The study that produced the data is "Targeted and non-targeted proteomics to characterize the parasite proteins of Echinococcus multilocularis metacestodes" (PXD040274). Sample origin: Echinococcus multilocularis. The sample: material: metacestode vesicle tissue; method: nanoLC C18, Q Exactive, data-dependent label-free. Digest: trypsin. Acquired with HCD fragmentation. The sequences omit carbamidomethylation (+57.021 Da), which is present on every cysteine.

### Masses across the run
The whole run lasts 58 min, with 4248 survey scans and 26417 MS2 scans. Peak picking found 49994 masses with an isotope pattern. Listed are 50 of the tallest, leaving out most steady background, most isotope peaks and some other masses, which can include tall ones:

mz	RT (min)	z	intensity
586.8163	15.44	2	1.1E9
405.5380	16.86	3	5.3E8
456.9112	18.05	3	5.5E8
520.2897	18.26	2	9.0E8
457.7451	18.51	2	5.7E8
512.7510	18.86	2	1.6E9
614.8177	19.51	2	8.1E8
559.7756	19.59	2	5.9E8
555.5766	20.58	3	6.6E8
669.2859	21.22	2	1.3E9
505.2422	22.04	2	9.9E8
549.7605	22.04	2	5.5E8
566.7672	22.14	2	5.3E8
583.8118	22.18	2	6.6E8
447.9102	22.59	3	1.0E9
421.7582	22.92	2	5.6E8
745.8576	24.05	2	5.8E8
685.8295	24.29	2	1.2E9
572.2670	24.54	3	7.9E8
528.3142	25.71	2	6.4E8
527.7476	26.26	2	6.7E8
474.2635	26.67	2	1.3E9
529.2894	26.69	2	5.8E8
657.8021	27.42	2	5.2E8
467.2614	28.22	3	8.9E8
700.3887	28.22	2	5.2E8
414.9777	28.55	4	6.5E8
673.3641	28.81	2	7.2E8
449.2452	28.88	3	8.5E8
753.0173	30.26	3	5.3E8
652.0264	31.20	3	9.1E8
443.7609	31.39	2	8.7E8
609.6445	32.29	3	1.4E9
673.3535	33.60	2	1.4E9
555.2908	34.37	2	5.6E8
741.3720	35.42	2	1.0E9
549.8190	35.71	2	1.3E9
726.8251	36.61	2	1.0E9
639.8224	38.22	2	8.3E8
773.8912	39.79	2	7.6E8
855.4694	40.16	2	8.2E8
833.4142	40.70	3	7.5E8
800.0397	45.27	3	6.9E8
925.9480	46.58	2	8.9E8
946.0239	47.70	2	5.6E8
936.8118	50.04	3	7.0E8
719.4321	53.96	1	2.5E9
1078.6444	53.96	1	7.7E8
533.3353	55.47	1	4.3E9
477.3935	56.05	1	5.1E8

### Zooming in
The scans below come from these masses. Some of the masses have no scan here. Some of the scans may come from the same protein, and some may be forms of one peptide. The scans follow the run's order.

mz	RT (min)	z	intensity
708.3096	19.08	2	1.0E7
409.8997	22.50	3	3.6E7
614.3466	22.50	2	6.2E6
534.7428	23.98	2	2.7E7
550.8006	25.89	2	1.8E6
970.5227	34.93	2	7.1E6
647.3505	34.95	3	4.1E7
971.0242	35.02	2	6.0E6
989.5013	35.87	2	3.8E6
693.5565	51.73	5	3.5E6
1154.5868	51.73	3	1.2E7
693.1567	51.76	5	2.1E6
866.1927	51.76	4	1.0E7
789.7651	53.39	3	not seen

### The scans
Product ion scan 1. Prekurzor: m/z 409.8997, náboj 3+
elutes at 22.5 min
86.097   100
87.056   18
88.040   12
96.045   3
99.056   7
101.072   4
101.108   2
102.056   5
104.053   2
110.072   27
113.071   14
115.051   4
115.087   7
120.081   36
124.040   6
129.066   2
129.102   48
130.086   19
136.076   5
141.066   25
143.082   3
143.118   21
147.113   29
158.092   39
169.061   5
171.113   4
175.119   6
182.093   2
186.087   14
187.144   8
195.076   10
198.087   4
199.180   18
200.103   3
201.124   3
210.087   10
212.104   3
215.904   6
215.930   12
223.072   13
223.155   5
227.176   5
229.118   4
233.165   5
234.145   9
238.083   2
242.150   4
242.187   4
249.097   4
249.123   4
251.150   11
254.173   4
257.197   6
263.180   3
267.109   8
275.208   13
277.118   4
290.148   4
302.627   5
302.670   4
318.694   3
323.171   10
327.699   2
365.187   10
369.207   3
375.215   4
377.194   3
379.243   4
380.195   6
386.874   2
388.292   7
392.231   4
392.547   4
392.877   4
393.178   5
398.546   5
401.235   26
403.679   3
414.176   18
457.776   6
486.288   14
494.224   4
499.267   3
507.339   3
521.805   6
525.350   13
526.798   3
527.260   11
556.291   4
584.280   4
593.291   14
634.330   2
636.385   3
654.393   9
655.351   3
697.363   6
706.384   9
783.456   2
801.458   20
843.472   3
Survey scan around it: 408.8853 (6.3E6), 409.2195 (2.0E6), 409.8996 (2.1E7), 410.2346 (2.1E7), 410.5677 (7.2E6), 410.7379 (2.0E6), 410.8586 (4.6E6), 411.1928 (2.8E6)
Peaks accounted for:
- imm L/I, 86.097
- a1, 87.056
- int(AG-CO), 101.072
- imm K, 101.108
- imm E, 102.056
- imm H, 110.072
- int(AA-CO), 115.087
- imm F, 120.081
- int(AG), 129.066
- y1-H2O, 129.102
- y1-NH3, 130.086
- int(AA), 143.082
- int(GL-CO), 143.118
- y1, 147.113
- a2, 158.092
- b2-NH3, 169.061
- int(GL), 171.113
- b2, 186.087
- int(AAG), 200.103
- int(HI-CO), 223.155
- int(AGL), 242.150
- int(IK), 242.187
- int(EH-H2O), 249.097
- int(FE-CO), 249.123
- int(HI), 251.150
- y2-H2O, 257.197
- y4++, 263.180
- int(EH), 267.109
- y2, 275.208
- int(FE), 277.118
- y5-H2O++, 318.694
- y5++, 327.699
- int(HIK), 379.243
- int(EHI), 380.195
- y3, 388.292
- y6-H2O++, 392.231
- y6++, 401.235
- int(FEH), 414.176
- y7++, 457.776
- y8++, 486.288
- y4-H2O, 507.339
- y9++, 521.805
- y4, 525.350
- int(LFEH), 527.260
- b6-H2O, 556.291
- y5-H2O, 636.385
- y5, 654.393
- y6-H2O, 783.456
- y6, 801.458
Peptide call: NAAGLFEHIKK
Reliability: secure, 99%

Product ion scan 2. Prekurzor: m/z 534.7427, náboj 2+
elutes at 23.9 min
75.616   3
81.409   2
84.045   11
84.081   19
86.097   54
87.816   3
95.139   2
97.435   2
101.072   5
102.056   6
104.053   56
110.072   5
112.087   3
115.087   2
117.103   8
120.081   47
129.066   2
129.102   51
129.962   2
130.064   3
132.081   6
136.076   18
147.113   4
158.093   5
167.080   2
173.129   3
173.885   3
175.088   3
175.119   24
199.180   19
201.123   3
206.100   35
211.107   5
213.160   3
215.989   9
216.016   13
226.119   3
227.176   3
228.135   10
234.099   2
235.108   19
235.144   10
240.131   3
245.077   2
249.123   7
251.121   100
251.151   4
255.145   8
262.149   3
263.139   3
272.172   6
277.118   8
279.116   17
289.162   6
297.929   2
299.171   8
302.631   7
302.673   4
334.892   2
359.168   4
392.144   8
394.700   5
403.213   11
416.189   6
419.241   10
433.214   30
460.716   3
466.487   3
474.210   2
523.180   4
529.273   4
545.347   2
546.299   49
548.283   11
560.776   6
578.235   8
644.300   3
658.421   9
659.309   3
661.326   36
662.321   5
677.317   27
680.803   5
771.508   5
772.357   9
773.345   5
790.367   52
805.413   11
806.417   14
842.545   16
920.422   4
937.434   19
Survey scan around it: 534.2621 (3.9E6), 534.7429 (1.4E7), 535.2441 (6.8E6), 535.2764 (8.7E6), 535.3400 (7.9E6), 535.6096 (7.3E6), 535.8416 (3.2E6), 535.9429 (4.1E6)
Peaks accounted for:
- imm E-H2O, 84.045
- imm L/I, 86.097
- imm E, 102.056
- imm M, 104.053
- imm R-NH3, 112.087
- imm F, 120.081
- y1-NH3, 158.093
- y1, 175.119
- int(ED), 245.077
- int(FE-CO), 249.123
- a2, 251.121
- y2, 262.149
- int(FE), 277.118
- b2, 279.116
- y3-NH3, 359.168
- int(FED), 392.144
- y4-NH3, 416.189
- y4, 433.214
- b4, 523.180
- y5-NH3, 529.273
- y5, 546.299
- y6-NH3, 644.300
- y6, 661.326
- y7-H2O, 772.357
- y7-NH3, 773.345
- y7, 790.367
- y8, 937.434
Peptide call: MFEDLGNSR
Reliability: secure, 99%
Likely co-fragmented peptide: VQAIIELKR, 2+, precursor 535.34. Ions: b2 228.135, b3 299.171, y5 658.421, y6 771.508, y7 842.545

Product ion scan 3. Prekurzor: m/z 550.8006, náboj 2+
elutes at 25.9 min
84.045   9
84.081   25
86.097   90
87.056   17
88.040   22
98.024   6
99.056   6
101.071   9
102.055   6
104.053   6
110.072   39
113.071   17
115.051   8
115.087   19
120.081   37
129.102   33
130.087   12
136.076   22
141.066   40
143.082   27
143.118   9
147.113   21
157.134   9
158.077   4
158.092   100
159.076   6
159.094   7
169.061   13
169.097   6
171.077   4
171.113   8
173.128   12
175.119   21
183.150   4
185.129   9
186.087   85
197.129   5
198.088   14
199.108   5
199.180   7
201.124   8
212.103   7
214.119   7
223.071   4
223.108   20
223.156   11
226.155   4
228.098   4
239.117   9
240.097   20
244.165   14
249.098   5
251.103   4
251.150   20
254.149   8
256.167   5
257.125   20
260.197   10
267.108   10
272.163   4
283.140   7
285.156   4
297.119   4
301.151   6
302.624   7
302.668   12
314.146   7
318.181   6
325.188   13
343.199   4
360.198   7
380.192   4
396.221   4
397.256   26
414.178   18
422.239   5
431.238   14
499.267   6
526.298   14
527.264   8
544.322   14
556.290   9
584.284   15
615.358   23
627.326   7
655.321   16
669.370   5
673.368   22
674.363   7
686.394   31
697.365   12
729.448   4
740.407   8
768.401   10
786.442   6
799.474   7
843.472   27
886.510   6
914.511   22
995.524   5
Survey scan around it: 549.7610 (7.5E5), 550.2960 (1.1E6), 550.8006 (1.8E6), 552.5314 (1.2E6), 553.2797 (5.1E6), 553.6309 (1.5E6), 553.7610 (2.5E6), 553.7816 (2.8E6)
Peaks accounted for:
- imm E-H2O, 84.045
- imm K-NH3, 84.081
- imm L/I, 86.097
- a1, 87.056
- imm E, 102.055
- imm H, 110.072
- int(AA-CO), 115.087
- imm F, 120.081
- y1-H2O, 129.102
- y1-NH3, 130.087
- int(AA), 143.082
- int(GL-CO), 143.118
- y1, 147.113
- a2, 158.092
- a2 isotope, 159.094
- b2-NH3, 169.061
- int(GL), 171.113
- b2, 186.087
- int(HI-CO), 223.156
- b3-H2O, 239.117
- b3-NH3, 240.097
- int(EH-H2O), 249.098
- int(HI), 251.150
- b3, 257.125
- y2, 260.197
- int(EH), 267.108
- b4-NH3, 297.119
- b4, 314.146
- int(GLF), 318.181
- int(EHI), 380.192
- y3, 397.256
- int(FEH), 414.178
- y7++, 422.239
- y4, 526.298
- int(LFEH), 527.264
- b6-H2O, 556.290
- y5, 673.368
- y7, 843.472
- y8, 914.511
Peptide call: NAAGLFEHIK as its M+1 isotope
Reliability: secure, 99%

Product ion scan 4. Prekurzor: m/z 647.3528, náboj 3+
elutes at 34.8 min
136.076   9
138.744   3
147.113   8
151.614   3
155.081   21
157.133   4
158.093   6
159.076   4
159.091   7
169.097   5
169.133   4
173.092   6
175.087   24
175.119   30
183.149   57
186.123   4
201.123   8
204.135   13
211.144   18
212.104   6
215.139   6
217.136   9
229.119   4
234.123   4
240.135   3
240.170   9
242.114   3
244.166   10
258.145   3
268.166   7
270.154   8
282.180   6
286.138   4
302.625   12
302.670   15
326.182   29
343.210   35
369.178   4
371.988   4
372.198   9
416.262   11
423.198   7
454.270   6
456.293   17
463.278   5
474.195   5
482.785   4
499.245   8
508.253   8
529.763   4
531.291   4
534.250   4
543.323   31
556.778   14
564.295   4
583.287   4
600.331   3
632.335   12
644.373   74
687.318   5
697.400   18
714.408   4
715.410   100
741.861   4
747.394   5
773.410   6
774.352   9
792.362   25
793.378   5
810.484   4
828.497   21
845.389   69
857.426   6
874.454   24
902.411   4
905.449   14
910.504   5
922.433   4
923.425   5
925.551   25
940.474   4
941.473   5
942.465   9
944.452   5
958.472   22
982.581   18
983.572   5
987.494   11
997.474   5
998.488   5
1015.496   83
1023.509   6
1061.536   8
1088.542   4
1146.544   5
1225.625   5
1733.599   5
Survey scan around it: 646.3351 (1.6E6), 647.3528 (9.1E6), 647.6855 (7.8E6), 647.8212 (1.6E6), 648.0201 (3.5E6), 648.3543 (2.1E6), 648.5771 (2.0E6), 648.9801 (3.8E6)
Peaks accounted for:
- int(GP), 155.081
- y1-NH3, 158.093
- b2, 159.076
- int(PA), 169.097
- int(AT), 173.092
- y1, 175.119
- int(PI-CO), 183.149
- int(SI), 201.123
- int(PI), 211.144
- int(PN), 212.104
- int(DL), 229.119
- int(LGP), 268.166
- int(PIA), 282.180
- int(DLG), 286.138
- y3-NH3, 326.182
- y3, 343.210
- b4, 372.198
- b8++, 423.198
- y9-H2O++, 454.270
- y4, 456.293
- y9++, 463.278
- int(PNFD), 474.195
- y10-H2O++, 482.785
- b10-H2O++, 499.245
- b10++, 508.253
- y5, 543.323
- b11++, 556.778
- b6, 583.287
- y6, 644.373
- y7-H2O, 697.400
- y7, 715.410
- y8-H2O, 810.484
- y8, 828.497
- b8, 845.389
- b18-H2O++, 874.454
- y9, 925.551
- b9-H2O, 940.474
- b9-H2O isotope, 941.473
- b9, 958.472
- y10, 982.581
- a10, 987.494
- b10-H2O, 997.474
- b10, 1015.496
- b12, 1225.625
Peptide call: ASGRPNFDLGPIATSIPAR
Reliability: secure, 99%

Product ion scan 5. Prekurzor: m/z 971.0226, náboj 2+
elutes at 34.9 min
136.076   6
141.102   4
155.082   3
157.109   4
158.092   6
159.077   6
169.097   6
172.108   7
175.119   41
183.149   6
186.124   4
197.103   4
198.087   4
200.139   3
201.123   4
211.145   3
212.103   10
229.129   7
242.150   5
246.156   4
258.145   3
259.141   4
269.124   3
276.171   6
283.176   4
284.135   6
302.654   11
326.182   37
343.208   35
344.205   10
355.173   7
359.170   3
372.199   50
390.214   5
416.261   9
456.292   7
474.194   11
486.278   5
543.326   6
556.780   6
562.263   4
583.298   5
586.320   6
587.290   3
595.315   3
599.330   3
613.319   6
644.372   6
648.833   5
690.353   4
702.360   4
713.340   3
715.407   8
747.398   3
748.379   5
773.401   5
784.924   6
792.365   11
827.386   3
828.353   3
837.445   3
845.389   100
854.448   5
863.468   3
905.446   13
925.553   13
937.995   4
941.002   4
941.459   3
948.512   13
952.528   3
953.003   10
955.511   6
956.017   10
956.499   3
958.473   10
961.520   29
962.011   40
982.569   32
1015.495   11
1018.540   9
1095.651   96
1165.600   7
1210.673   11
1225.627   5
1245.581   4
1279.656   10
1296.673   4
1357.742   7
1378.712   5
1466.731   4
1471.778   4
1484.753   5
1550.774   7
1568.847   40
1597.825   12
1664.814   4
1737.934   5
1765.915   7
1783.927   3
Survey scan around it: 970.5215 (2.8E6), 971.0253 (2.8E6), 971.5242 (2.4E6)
Peaks accounted for:
- int(PA-CO), 141.102
- int(GP), 155.082
- y1-H2O, 157.109
- y1-NH3, 158.092
- b2, 159.077
- int(PA), 169.097
- y1, 175.119
- int(PI-CO), 183.149
- b3-H2O, 198.087
- int(SI), 201.123
- int(PI), 211.145
- int(PN), 212.103
- y2-NH3, 229.129
- y2, 246.156
- y3-NH3, 326.182
- y3, 343.208
- a4, 344.205
- b4-NH3, 355.173
- int(PNF), 359.170
- b4, 372.199
- y4, 456.292
- int(PNFD), 474.194
- y5, 543.326
- b11++, 556.780
- b6, 583.298
- b12++, 613.319
- y6, 644.372
- b13++, 648.833
- b14-H2O++, 690.353
- b7-NH3, 713.340
- y7, 715.407
- y15++, 784.924
- b8-H2O, 827.386
- b8-NH3, 828.353
- b8, 845.389
- y16-NH3++, 854.448
- y9, 925.553
- b9-NH3, 941.459
- b9, 958.473
- parent-H2O++, 961.520
- parent-NH3++, 962.011
- y10, 982.569
- b10, 1015.495
- y11, 1095.651
- y12, 1210.673
- b12, 1225.627
- b13-NH3, 1279.656
- b13, 1296.673
- y13, 1357.742
- b15-H2O, 1466.731
- y14, 1471.778
- b15, 1484.753
- y15, 1568.847
- b16, 1597.825
- a18, 1737.934
- b18, 1765.915
Peptide call: ASGRPNFDLGPIATSIPAR as its M+1 isotope
Reliability: secure, 99%

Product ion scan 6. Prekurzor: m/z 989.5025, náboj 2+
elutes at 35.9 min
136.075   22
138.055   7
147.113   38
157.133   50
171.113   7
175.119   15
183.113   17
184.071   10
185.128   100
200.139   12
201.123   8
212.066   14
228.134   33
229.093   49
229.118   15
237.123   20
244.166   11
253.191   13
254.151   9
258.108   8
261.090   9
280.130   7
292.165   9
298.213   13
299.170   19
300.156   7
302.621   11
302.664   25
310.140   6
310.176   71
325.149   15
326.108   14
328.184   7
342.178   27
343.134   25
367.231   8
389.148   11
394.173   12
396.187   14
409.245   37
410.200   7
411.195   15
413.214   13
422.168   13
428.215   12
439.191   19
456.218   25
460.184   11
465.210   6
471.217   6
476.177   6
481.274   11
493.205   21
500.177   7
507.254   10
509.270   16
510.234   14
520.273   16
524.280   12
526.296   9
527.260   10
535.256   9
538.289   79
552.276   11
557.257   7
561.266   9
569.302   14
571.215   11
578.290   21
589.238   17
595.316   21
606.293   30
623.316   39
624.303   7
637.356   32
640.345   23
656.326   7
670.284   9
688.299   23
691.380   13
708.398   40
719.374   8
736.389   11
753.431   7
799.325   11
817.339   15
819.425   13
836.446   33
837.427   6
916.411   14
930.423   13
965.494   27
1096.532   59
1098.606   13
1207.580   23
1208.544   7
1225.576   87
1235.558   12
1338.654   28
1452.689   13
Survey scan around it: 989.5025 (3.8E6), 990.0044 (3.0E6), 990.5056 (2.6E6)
Peaks accounted for:
- imm Y, 136.075
- y1, 147.113
- a2, 157.133
- int(AV), 171.113
- b2, 185.128
- int(LN-CO), 200.139
- int(VE-CO), 201.123
- int(LN), 228.134
- int(NN), 229.093
- int(VE), 229.118
- int(EQ), 258.108
- int(EM), 261.090
- y2-H2O, 292.165
- b3, 298.213
- int(ALN), 299.170
- int(AVE), 300.156
- y2, 310.176
- int(VEV), 328.184
- int(LNN), 342.178
- int(NNN), 343.134
- int(MEQ), 389.148
- y3, 409.245
- int(ALNN), 413.214
- int(EQAV), 428.215
- int(LNNN), 456.218
- int(MEQA), 460.184
- int(NNIE), 471.217
- b5-NH3, 509.270
- y4-H2O, 520.273
- b5, 526.296
- y4, 538.289
- b6-NH3, 623.316
- y5, 637.356
- b6, 640.345
- y6, 708.398
- b7-NH3, 736.389
- b7, 753.431
- y7-NH3, 819.425
- y7, 836.446
- y8, 965.494
- y9, 1096.532
- y10-H2O, 1207.580
- y10-NH3, 1208.544
- y10, 1225.576
- y11, 1338.654
- y12, 1452.689
Peptide call: IALNNNIEMEQAVEVYK
Reliability: secure, 99%

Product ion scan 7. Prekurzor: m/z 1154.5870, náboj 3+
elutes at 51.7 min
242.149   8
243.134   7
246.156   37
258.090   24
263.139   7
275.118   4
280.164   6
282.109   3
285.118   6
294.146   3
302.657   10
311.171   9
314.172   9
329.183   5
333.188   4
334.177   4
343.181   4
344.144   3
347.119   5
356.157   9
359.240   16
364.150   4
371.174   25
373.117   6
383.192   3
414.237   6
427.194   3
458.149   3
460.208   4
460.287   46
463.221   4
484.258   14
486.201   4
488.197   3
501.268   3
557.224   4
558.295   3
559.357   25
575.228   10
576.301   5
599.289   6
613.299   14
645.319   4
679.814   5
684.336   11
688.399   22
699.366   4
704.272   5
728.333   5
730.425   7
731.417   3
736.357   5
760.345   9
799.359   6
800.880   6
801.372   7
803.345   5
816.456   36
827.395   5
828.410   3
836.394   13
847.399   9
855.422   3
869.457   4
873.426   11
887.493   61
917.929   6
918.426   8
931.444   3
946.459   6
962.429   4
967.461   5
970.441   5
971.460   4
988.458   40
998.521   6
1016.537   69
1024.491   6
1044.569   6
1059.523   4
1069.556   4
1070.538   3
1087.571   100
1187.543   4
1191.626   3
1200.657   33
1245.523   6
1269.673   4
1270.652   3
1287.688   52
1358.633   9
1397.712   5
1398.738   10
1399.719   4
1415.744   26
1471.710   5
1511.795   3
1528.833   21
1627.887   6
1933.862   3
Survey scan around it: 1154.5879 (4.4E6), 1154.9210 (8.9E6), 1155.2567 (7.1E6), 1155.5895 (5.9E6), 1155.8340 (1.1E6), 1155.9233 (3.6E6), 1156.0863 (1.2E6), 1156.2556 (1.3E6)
Peaks accounted for:
- int(LQ), 242.149
- int(LE), 243.134
- y2, 246.156
- int(PC), 258.090
- int(YV), 263.139
- int(LQS-H2O), 311.171
- int(LEA), 314.172
- int(LQS), 329.183
- int(AYV), 334.177
- int(DLD), 344.144
- int(SGSD), 347.119
- y3, 359.240
- int(EAY), 364.150
- int(PCI), 371.174
- int(DPC), 373.117
- b4, 414.237
- y4, 460.287
- int(EAYV), 463.221
- int(PCIL), 484.258
- int(LDPC), 486.201
- b5, 501.268
- y5, 559.357
- int(PCILE), 613.299
- b7, 645.319
- b13++, 679.814
- int(PCILEA), 684.336
- y6, 688.399
- y13-H2O++, 699.366
- b14++, 736.357
- b8, 760.345
- b15++, 800.880
- y7, 816.456
- b16-H2O++, 827.395
- b16++, 836.394
- b9-H2O, 855.422
- b9, 873.426
- y8, 887.493
- b17++, 917.929
- b17++ isotope, 918.426
- b18++, 967.461
- b10-H2O, 970.441
- b10, 988.458
- y9-H2O, 998.521
- y9, 1016.537
- y10-H2O, 1069.556
- y10-NH3, 1070.538
- y10, 1087.571
- y11, 1200.657
- y12-H2O, 1269.673
- y12-NH3, 1270.652
- y12, 1287.688
- b13, 1358.633
- y13, 1415.744
- b14, 1471.710
- y14-NH3, 1511.795
- y14, 1528.833
- y15, 1627.887
Peptide call: GKVESGSDLDPCILEAYVLQSLAEAQEVTIAR
Reliability: secure, 99%

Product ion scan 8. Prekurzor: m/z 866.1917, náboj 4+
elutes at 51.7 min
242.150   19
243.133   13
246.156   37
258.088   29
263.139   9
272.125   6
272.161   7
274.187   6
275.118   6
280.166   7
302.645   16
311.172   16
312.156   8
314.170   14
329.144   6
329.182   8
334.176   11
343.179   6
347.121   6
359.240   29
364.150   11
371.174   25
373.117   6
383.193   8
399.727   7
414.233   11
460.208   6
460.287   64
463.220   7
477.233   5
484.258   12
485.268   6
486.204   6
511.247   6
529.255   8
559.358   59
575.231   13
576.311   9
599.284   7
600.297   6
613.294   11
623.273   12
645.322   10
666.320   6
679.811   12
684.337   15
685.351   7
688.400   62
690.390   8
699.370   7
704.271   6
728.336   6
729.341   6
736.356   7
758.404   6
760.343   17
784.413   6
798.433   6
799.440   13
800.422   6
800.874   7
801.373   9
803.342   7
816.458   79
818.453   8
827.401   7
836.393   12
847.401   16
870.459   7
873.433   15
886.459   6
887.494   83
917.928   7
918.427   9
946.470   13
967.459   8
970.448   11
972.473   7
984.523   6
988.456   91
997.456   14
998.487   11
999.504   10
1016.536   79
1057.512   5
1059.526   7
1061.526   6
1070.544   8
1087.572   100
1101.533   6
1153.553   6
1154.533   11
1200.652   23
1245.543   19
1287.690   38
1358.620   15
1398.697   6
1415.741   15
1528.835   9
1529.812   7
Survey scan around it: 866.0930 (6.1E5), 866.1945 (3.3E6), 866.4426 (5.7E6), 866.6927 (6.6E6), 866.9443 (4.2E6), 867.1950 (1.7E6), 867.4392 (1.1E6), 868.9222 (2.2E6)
The same neutral mass as scan 7, in a different charge state and at about the same time. The peaks in common include that scan's y7, y8, y9, y10, y11, y12, y13 and y14.
Peaks accounted for:
- int(LQ), 242.150
- int(LE), 243.133
- y2, 246.156
- int(PC), 258.088
- int(YV), 263.139
- int(AEA), 272.125
- int(SLA), 272.161
- int(LQS-H2O), 311.172
- int(LEA), 314.170
- int(EAQ), 329.144
- int(LQS), 329.182
- int(AYV), 334.176
- int(SGSD), 347.121
- y3, 359.240
- int(EAY), 364.150
- int(PCI), 371.174
- int(DPC), 373.117
- y7-H2O++, 399.727
- b4, 414.233
- y4, 460.287
- int(EAYV), 463.220
- int(LEAY), 477.233
- int(PCIL), 484.258
- int(LDPC), 486.204
- y5, 559.358
- b12++, 623.273
- b7, 645.322
- b13++, 679.811
- int(PCILEA), 684.337
- y6, 688.400
- y13-H2O++, 699.370
- b14++, 736.356
- b8, 760.343
- y7-H2O, 798.433
- y7-NH3, 799.440
- b15++, 800.874
- b15++ isotope, 801.373
- y7, 816.458
- b16-H2O++, 827.401
- b16++, 836.393
- y8-NH3, 870.459
- b9, 873.433
- y8, 887.494
- b17++, 917.928
- b17++ isotope, 918.427
- b18++, 967.459
- b10-H2O, 970.448
- b10, 988.456
- y9-NH3, 999.504
- y9, 1016.536
- y10-NH3, 1070.544
- y10, 1087.572
- y11, 1200.652
- b12, 1245.543
- y12, 1287.690
- b13, 1358.620
- y13-NH3, 1398.697
- y13, 1415.741
- y14, 1528.835
Peptide call: GKVESGSDLDPCILEAYVLQSLAEAQEVTIAR
Reliability: secure, 99%

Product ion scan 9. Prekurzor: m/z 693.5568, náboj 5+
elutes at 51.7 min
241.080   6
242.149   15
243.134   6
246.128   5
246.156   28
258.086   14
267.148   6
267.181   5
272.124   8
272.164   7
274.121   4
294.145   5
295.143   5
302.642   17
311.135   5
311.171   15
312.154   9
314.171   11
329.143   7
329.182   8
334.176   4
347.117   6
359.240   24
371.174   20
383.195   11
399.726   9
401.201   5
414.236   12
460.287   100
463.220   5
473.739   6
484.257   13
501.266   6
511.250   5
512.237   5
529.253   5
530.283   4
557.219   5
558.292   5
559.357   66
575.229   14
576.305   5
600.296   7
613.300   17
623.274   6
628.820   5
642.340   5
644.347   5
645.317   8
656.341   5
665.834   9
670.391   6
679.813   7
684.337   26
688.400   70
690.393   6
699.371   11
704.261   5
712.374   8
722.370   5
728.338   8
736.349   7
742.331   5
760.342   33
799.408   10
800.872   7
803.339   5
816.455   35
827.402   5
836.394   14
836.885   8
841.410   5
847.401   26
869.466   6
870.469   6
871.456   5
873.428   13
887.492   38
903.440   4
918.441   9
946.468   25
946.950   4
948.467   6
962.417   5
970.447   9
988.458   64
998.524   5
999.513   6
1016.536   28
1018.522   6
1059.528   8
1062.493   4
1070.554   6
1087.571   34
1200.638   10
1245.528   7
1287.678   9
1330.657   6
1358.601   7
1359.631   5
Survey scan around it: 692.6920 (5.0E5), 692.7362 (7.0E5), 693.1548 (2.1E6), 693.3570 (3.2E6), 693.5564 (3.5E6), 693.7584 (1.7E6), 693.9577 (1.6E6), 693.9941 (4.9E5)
Peaks accounted for:
- int(LQ), 242.149
- int(LE), 243.134
- int(CI-CO), 246.128
- y2, 246.156
- b3-H2O, 267.181
- int(AEA), 272.124
- int(CI), 274.121
- int(EAQ-H2O), 311.135
- int(LQS-H2O), 311.171
- int(LEA), 314.171
- int(EAQ), 329.143
- int(LQS), 329.182
- int(AYV), 334.176
- int(SGSD), 347.117
- y3, 359.240
- int(PCI), 371.174
- y7-H2O++, 399.726
- int(SLAE), 401.201
- b4, 414.236
- y4, 460.287
- int(EAYV), 463.220
- int(PCIL), 484.257
- b5, 501.266
- b6, 558.292
- y5, 559.357
- int(PCILE), 613.300
- b12++, 623.274
- y12++, 644.347
- b7, 645.317
- y6-H2O, 670.391
- b13++, 679.813
- int(PCILEA), 684.337
- y6, 688.400
- y13-H2O++, 699.371
- b14++, 736.349
- b8-H2O, 742.331
- b8, 760.342
- b15++, 800.872
- y7, 816.455
- b16-H2O++, 827.402
- b16++, 836.394
- y8-NH3, 870.469
- b9, 873.428
- y8, 887.492
- b10-H2O, 970.447
- b10, 988.458
- y9-H2O, 998.524
- y9-NH3, 999.513
- y9, 1016.536
- y10-NH3, 1070.554
- y10, 1087.571
- y11, 1200.638
- b12, 1245.528
- y12, 1287.678
- b13, 1358.601
Peptide call: GKVESGSDLDPCILEAYVLQSLAEAQEVTIAR as its M+2 isotope
Reliability: secure, 98%

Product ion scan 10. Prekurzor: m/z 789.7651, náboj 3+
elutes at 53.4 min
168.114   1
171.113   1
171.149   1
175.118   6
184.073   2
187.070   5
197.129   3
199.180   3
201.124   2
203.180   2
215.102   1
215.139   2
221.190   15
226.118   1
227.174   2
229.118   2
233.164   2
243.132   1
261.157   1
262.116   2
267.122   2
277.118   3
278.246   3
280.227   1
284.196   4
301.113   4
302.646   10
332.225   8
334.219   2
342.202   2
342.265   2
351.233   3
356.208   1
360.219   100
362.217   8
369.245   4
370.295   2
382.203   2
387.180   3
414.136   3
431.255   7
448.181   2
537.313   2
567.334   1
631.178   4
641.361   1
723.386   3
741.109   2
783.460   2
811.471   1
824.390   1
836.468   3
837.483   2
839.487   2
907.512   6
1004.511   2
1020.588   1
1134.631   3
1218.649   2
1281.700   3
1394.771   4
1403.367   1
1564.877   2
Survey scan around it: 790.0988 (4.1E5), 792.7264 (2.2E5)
Peaks accounted for:
- y1, 175.118
- b2, 187.070
- b3, 301.113
- b4, 448.181
- y4, 537.313
- y10++, 641.361
- y5, 723.386
- y6, 836.468
- y14++, 839.487
- y7, 907.512
- y8, 1020.588
- y9, 1134.631
- y10, 1281.700
- y11, 1394.771
- y13, 1564.877
Peptide call: DANFELIGILFNLALWFSKR
Reliability: secure, 99%

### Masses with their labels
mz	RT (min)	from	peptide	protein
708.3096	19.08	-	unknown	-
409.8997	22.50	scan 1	NAAGLFEHIKK	BRO1 domain containing protein BROX (A0A068Y483)
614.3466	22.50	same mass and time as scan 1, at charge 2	NAAGLFEHIKK	BRO1 domain containing protein BROX (A0A068Y483)
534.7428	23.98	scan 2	MFEDLGNSR	BRO1 domain containing protein BROX (A0A068Y483)
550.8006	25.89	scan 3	NAAGLFEHIK as its M+1 isotope	BRO1 domain containing protein BROX (A0A068Y483)
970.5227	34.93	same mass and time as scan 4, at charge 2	ASGRPNFDLGPIATSIPAR	BRO1 domain containing protein BROX (A0A068Y483)
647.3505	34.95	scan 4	ASGRPNFDLGPIATSIPAR	BRO1 domain containing protein BROX (A0A068Y483)
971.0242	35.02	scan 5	ASGRPNFDLGPIATSIPAR as its M+1 isotope	BRO1 domain containing protein BROX (A0A068Y483)
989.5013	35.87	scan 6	IALNNNIEMEQAVEVYK	BRO1 domain containing protein BROX (A0A068Y483)
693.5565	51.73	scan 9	GKVESGSDLDPCILEAYVLQSLAEAQEVTIAR as its M+2 isotope	BRO1 domain containing protein BROX (A0A068Y483)
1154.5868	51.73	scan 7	GKVESGSDLDPCILEAYVLQSLAEAQEVTIAR	BRO1 domain containing protein BROX (A0A068Y483)
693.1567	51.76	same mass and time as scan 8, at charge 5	GKVESGSDLDPCILEAYVLQSLAEAQEVTIAR	BRO1 domain containing protein BROX (A0A068Y483)
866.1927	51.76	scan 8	GKVESGSDLDPCILEAYVLQSLAEAQEVTIAR	BRO1 domain containing protein BROX (A0A068Y483)
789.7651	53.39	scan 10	DANFELIGILFNLALWFSKR	BRO1 domain containing protein BROX (A0A068Y483)

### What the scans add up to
- Scans 1, 2, 3, 4, 5, 6, 7, 8, 9 and 10: 7 peptides of BRO1 domain containing protein BROX (EmuJ_000524700, A0A068Y483). These scans cover residues 12-30, 46-54, 145-164, 168-184, 188-198 and 206-237 of its 454 residues.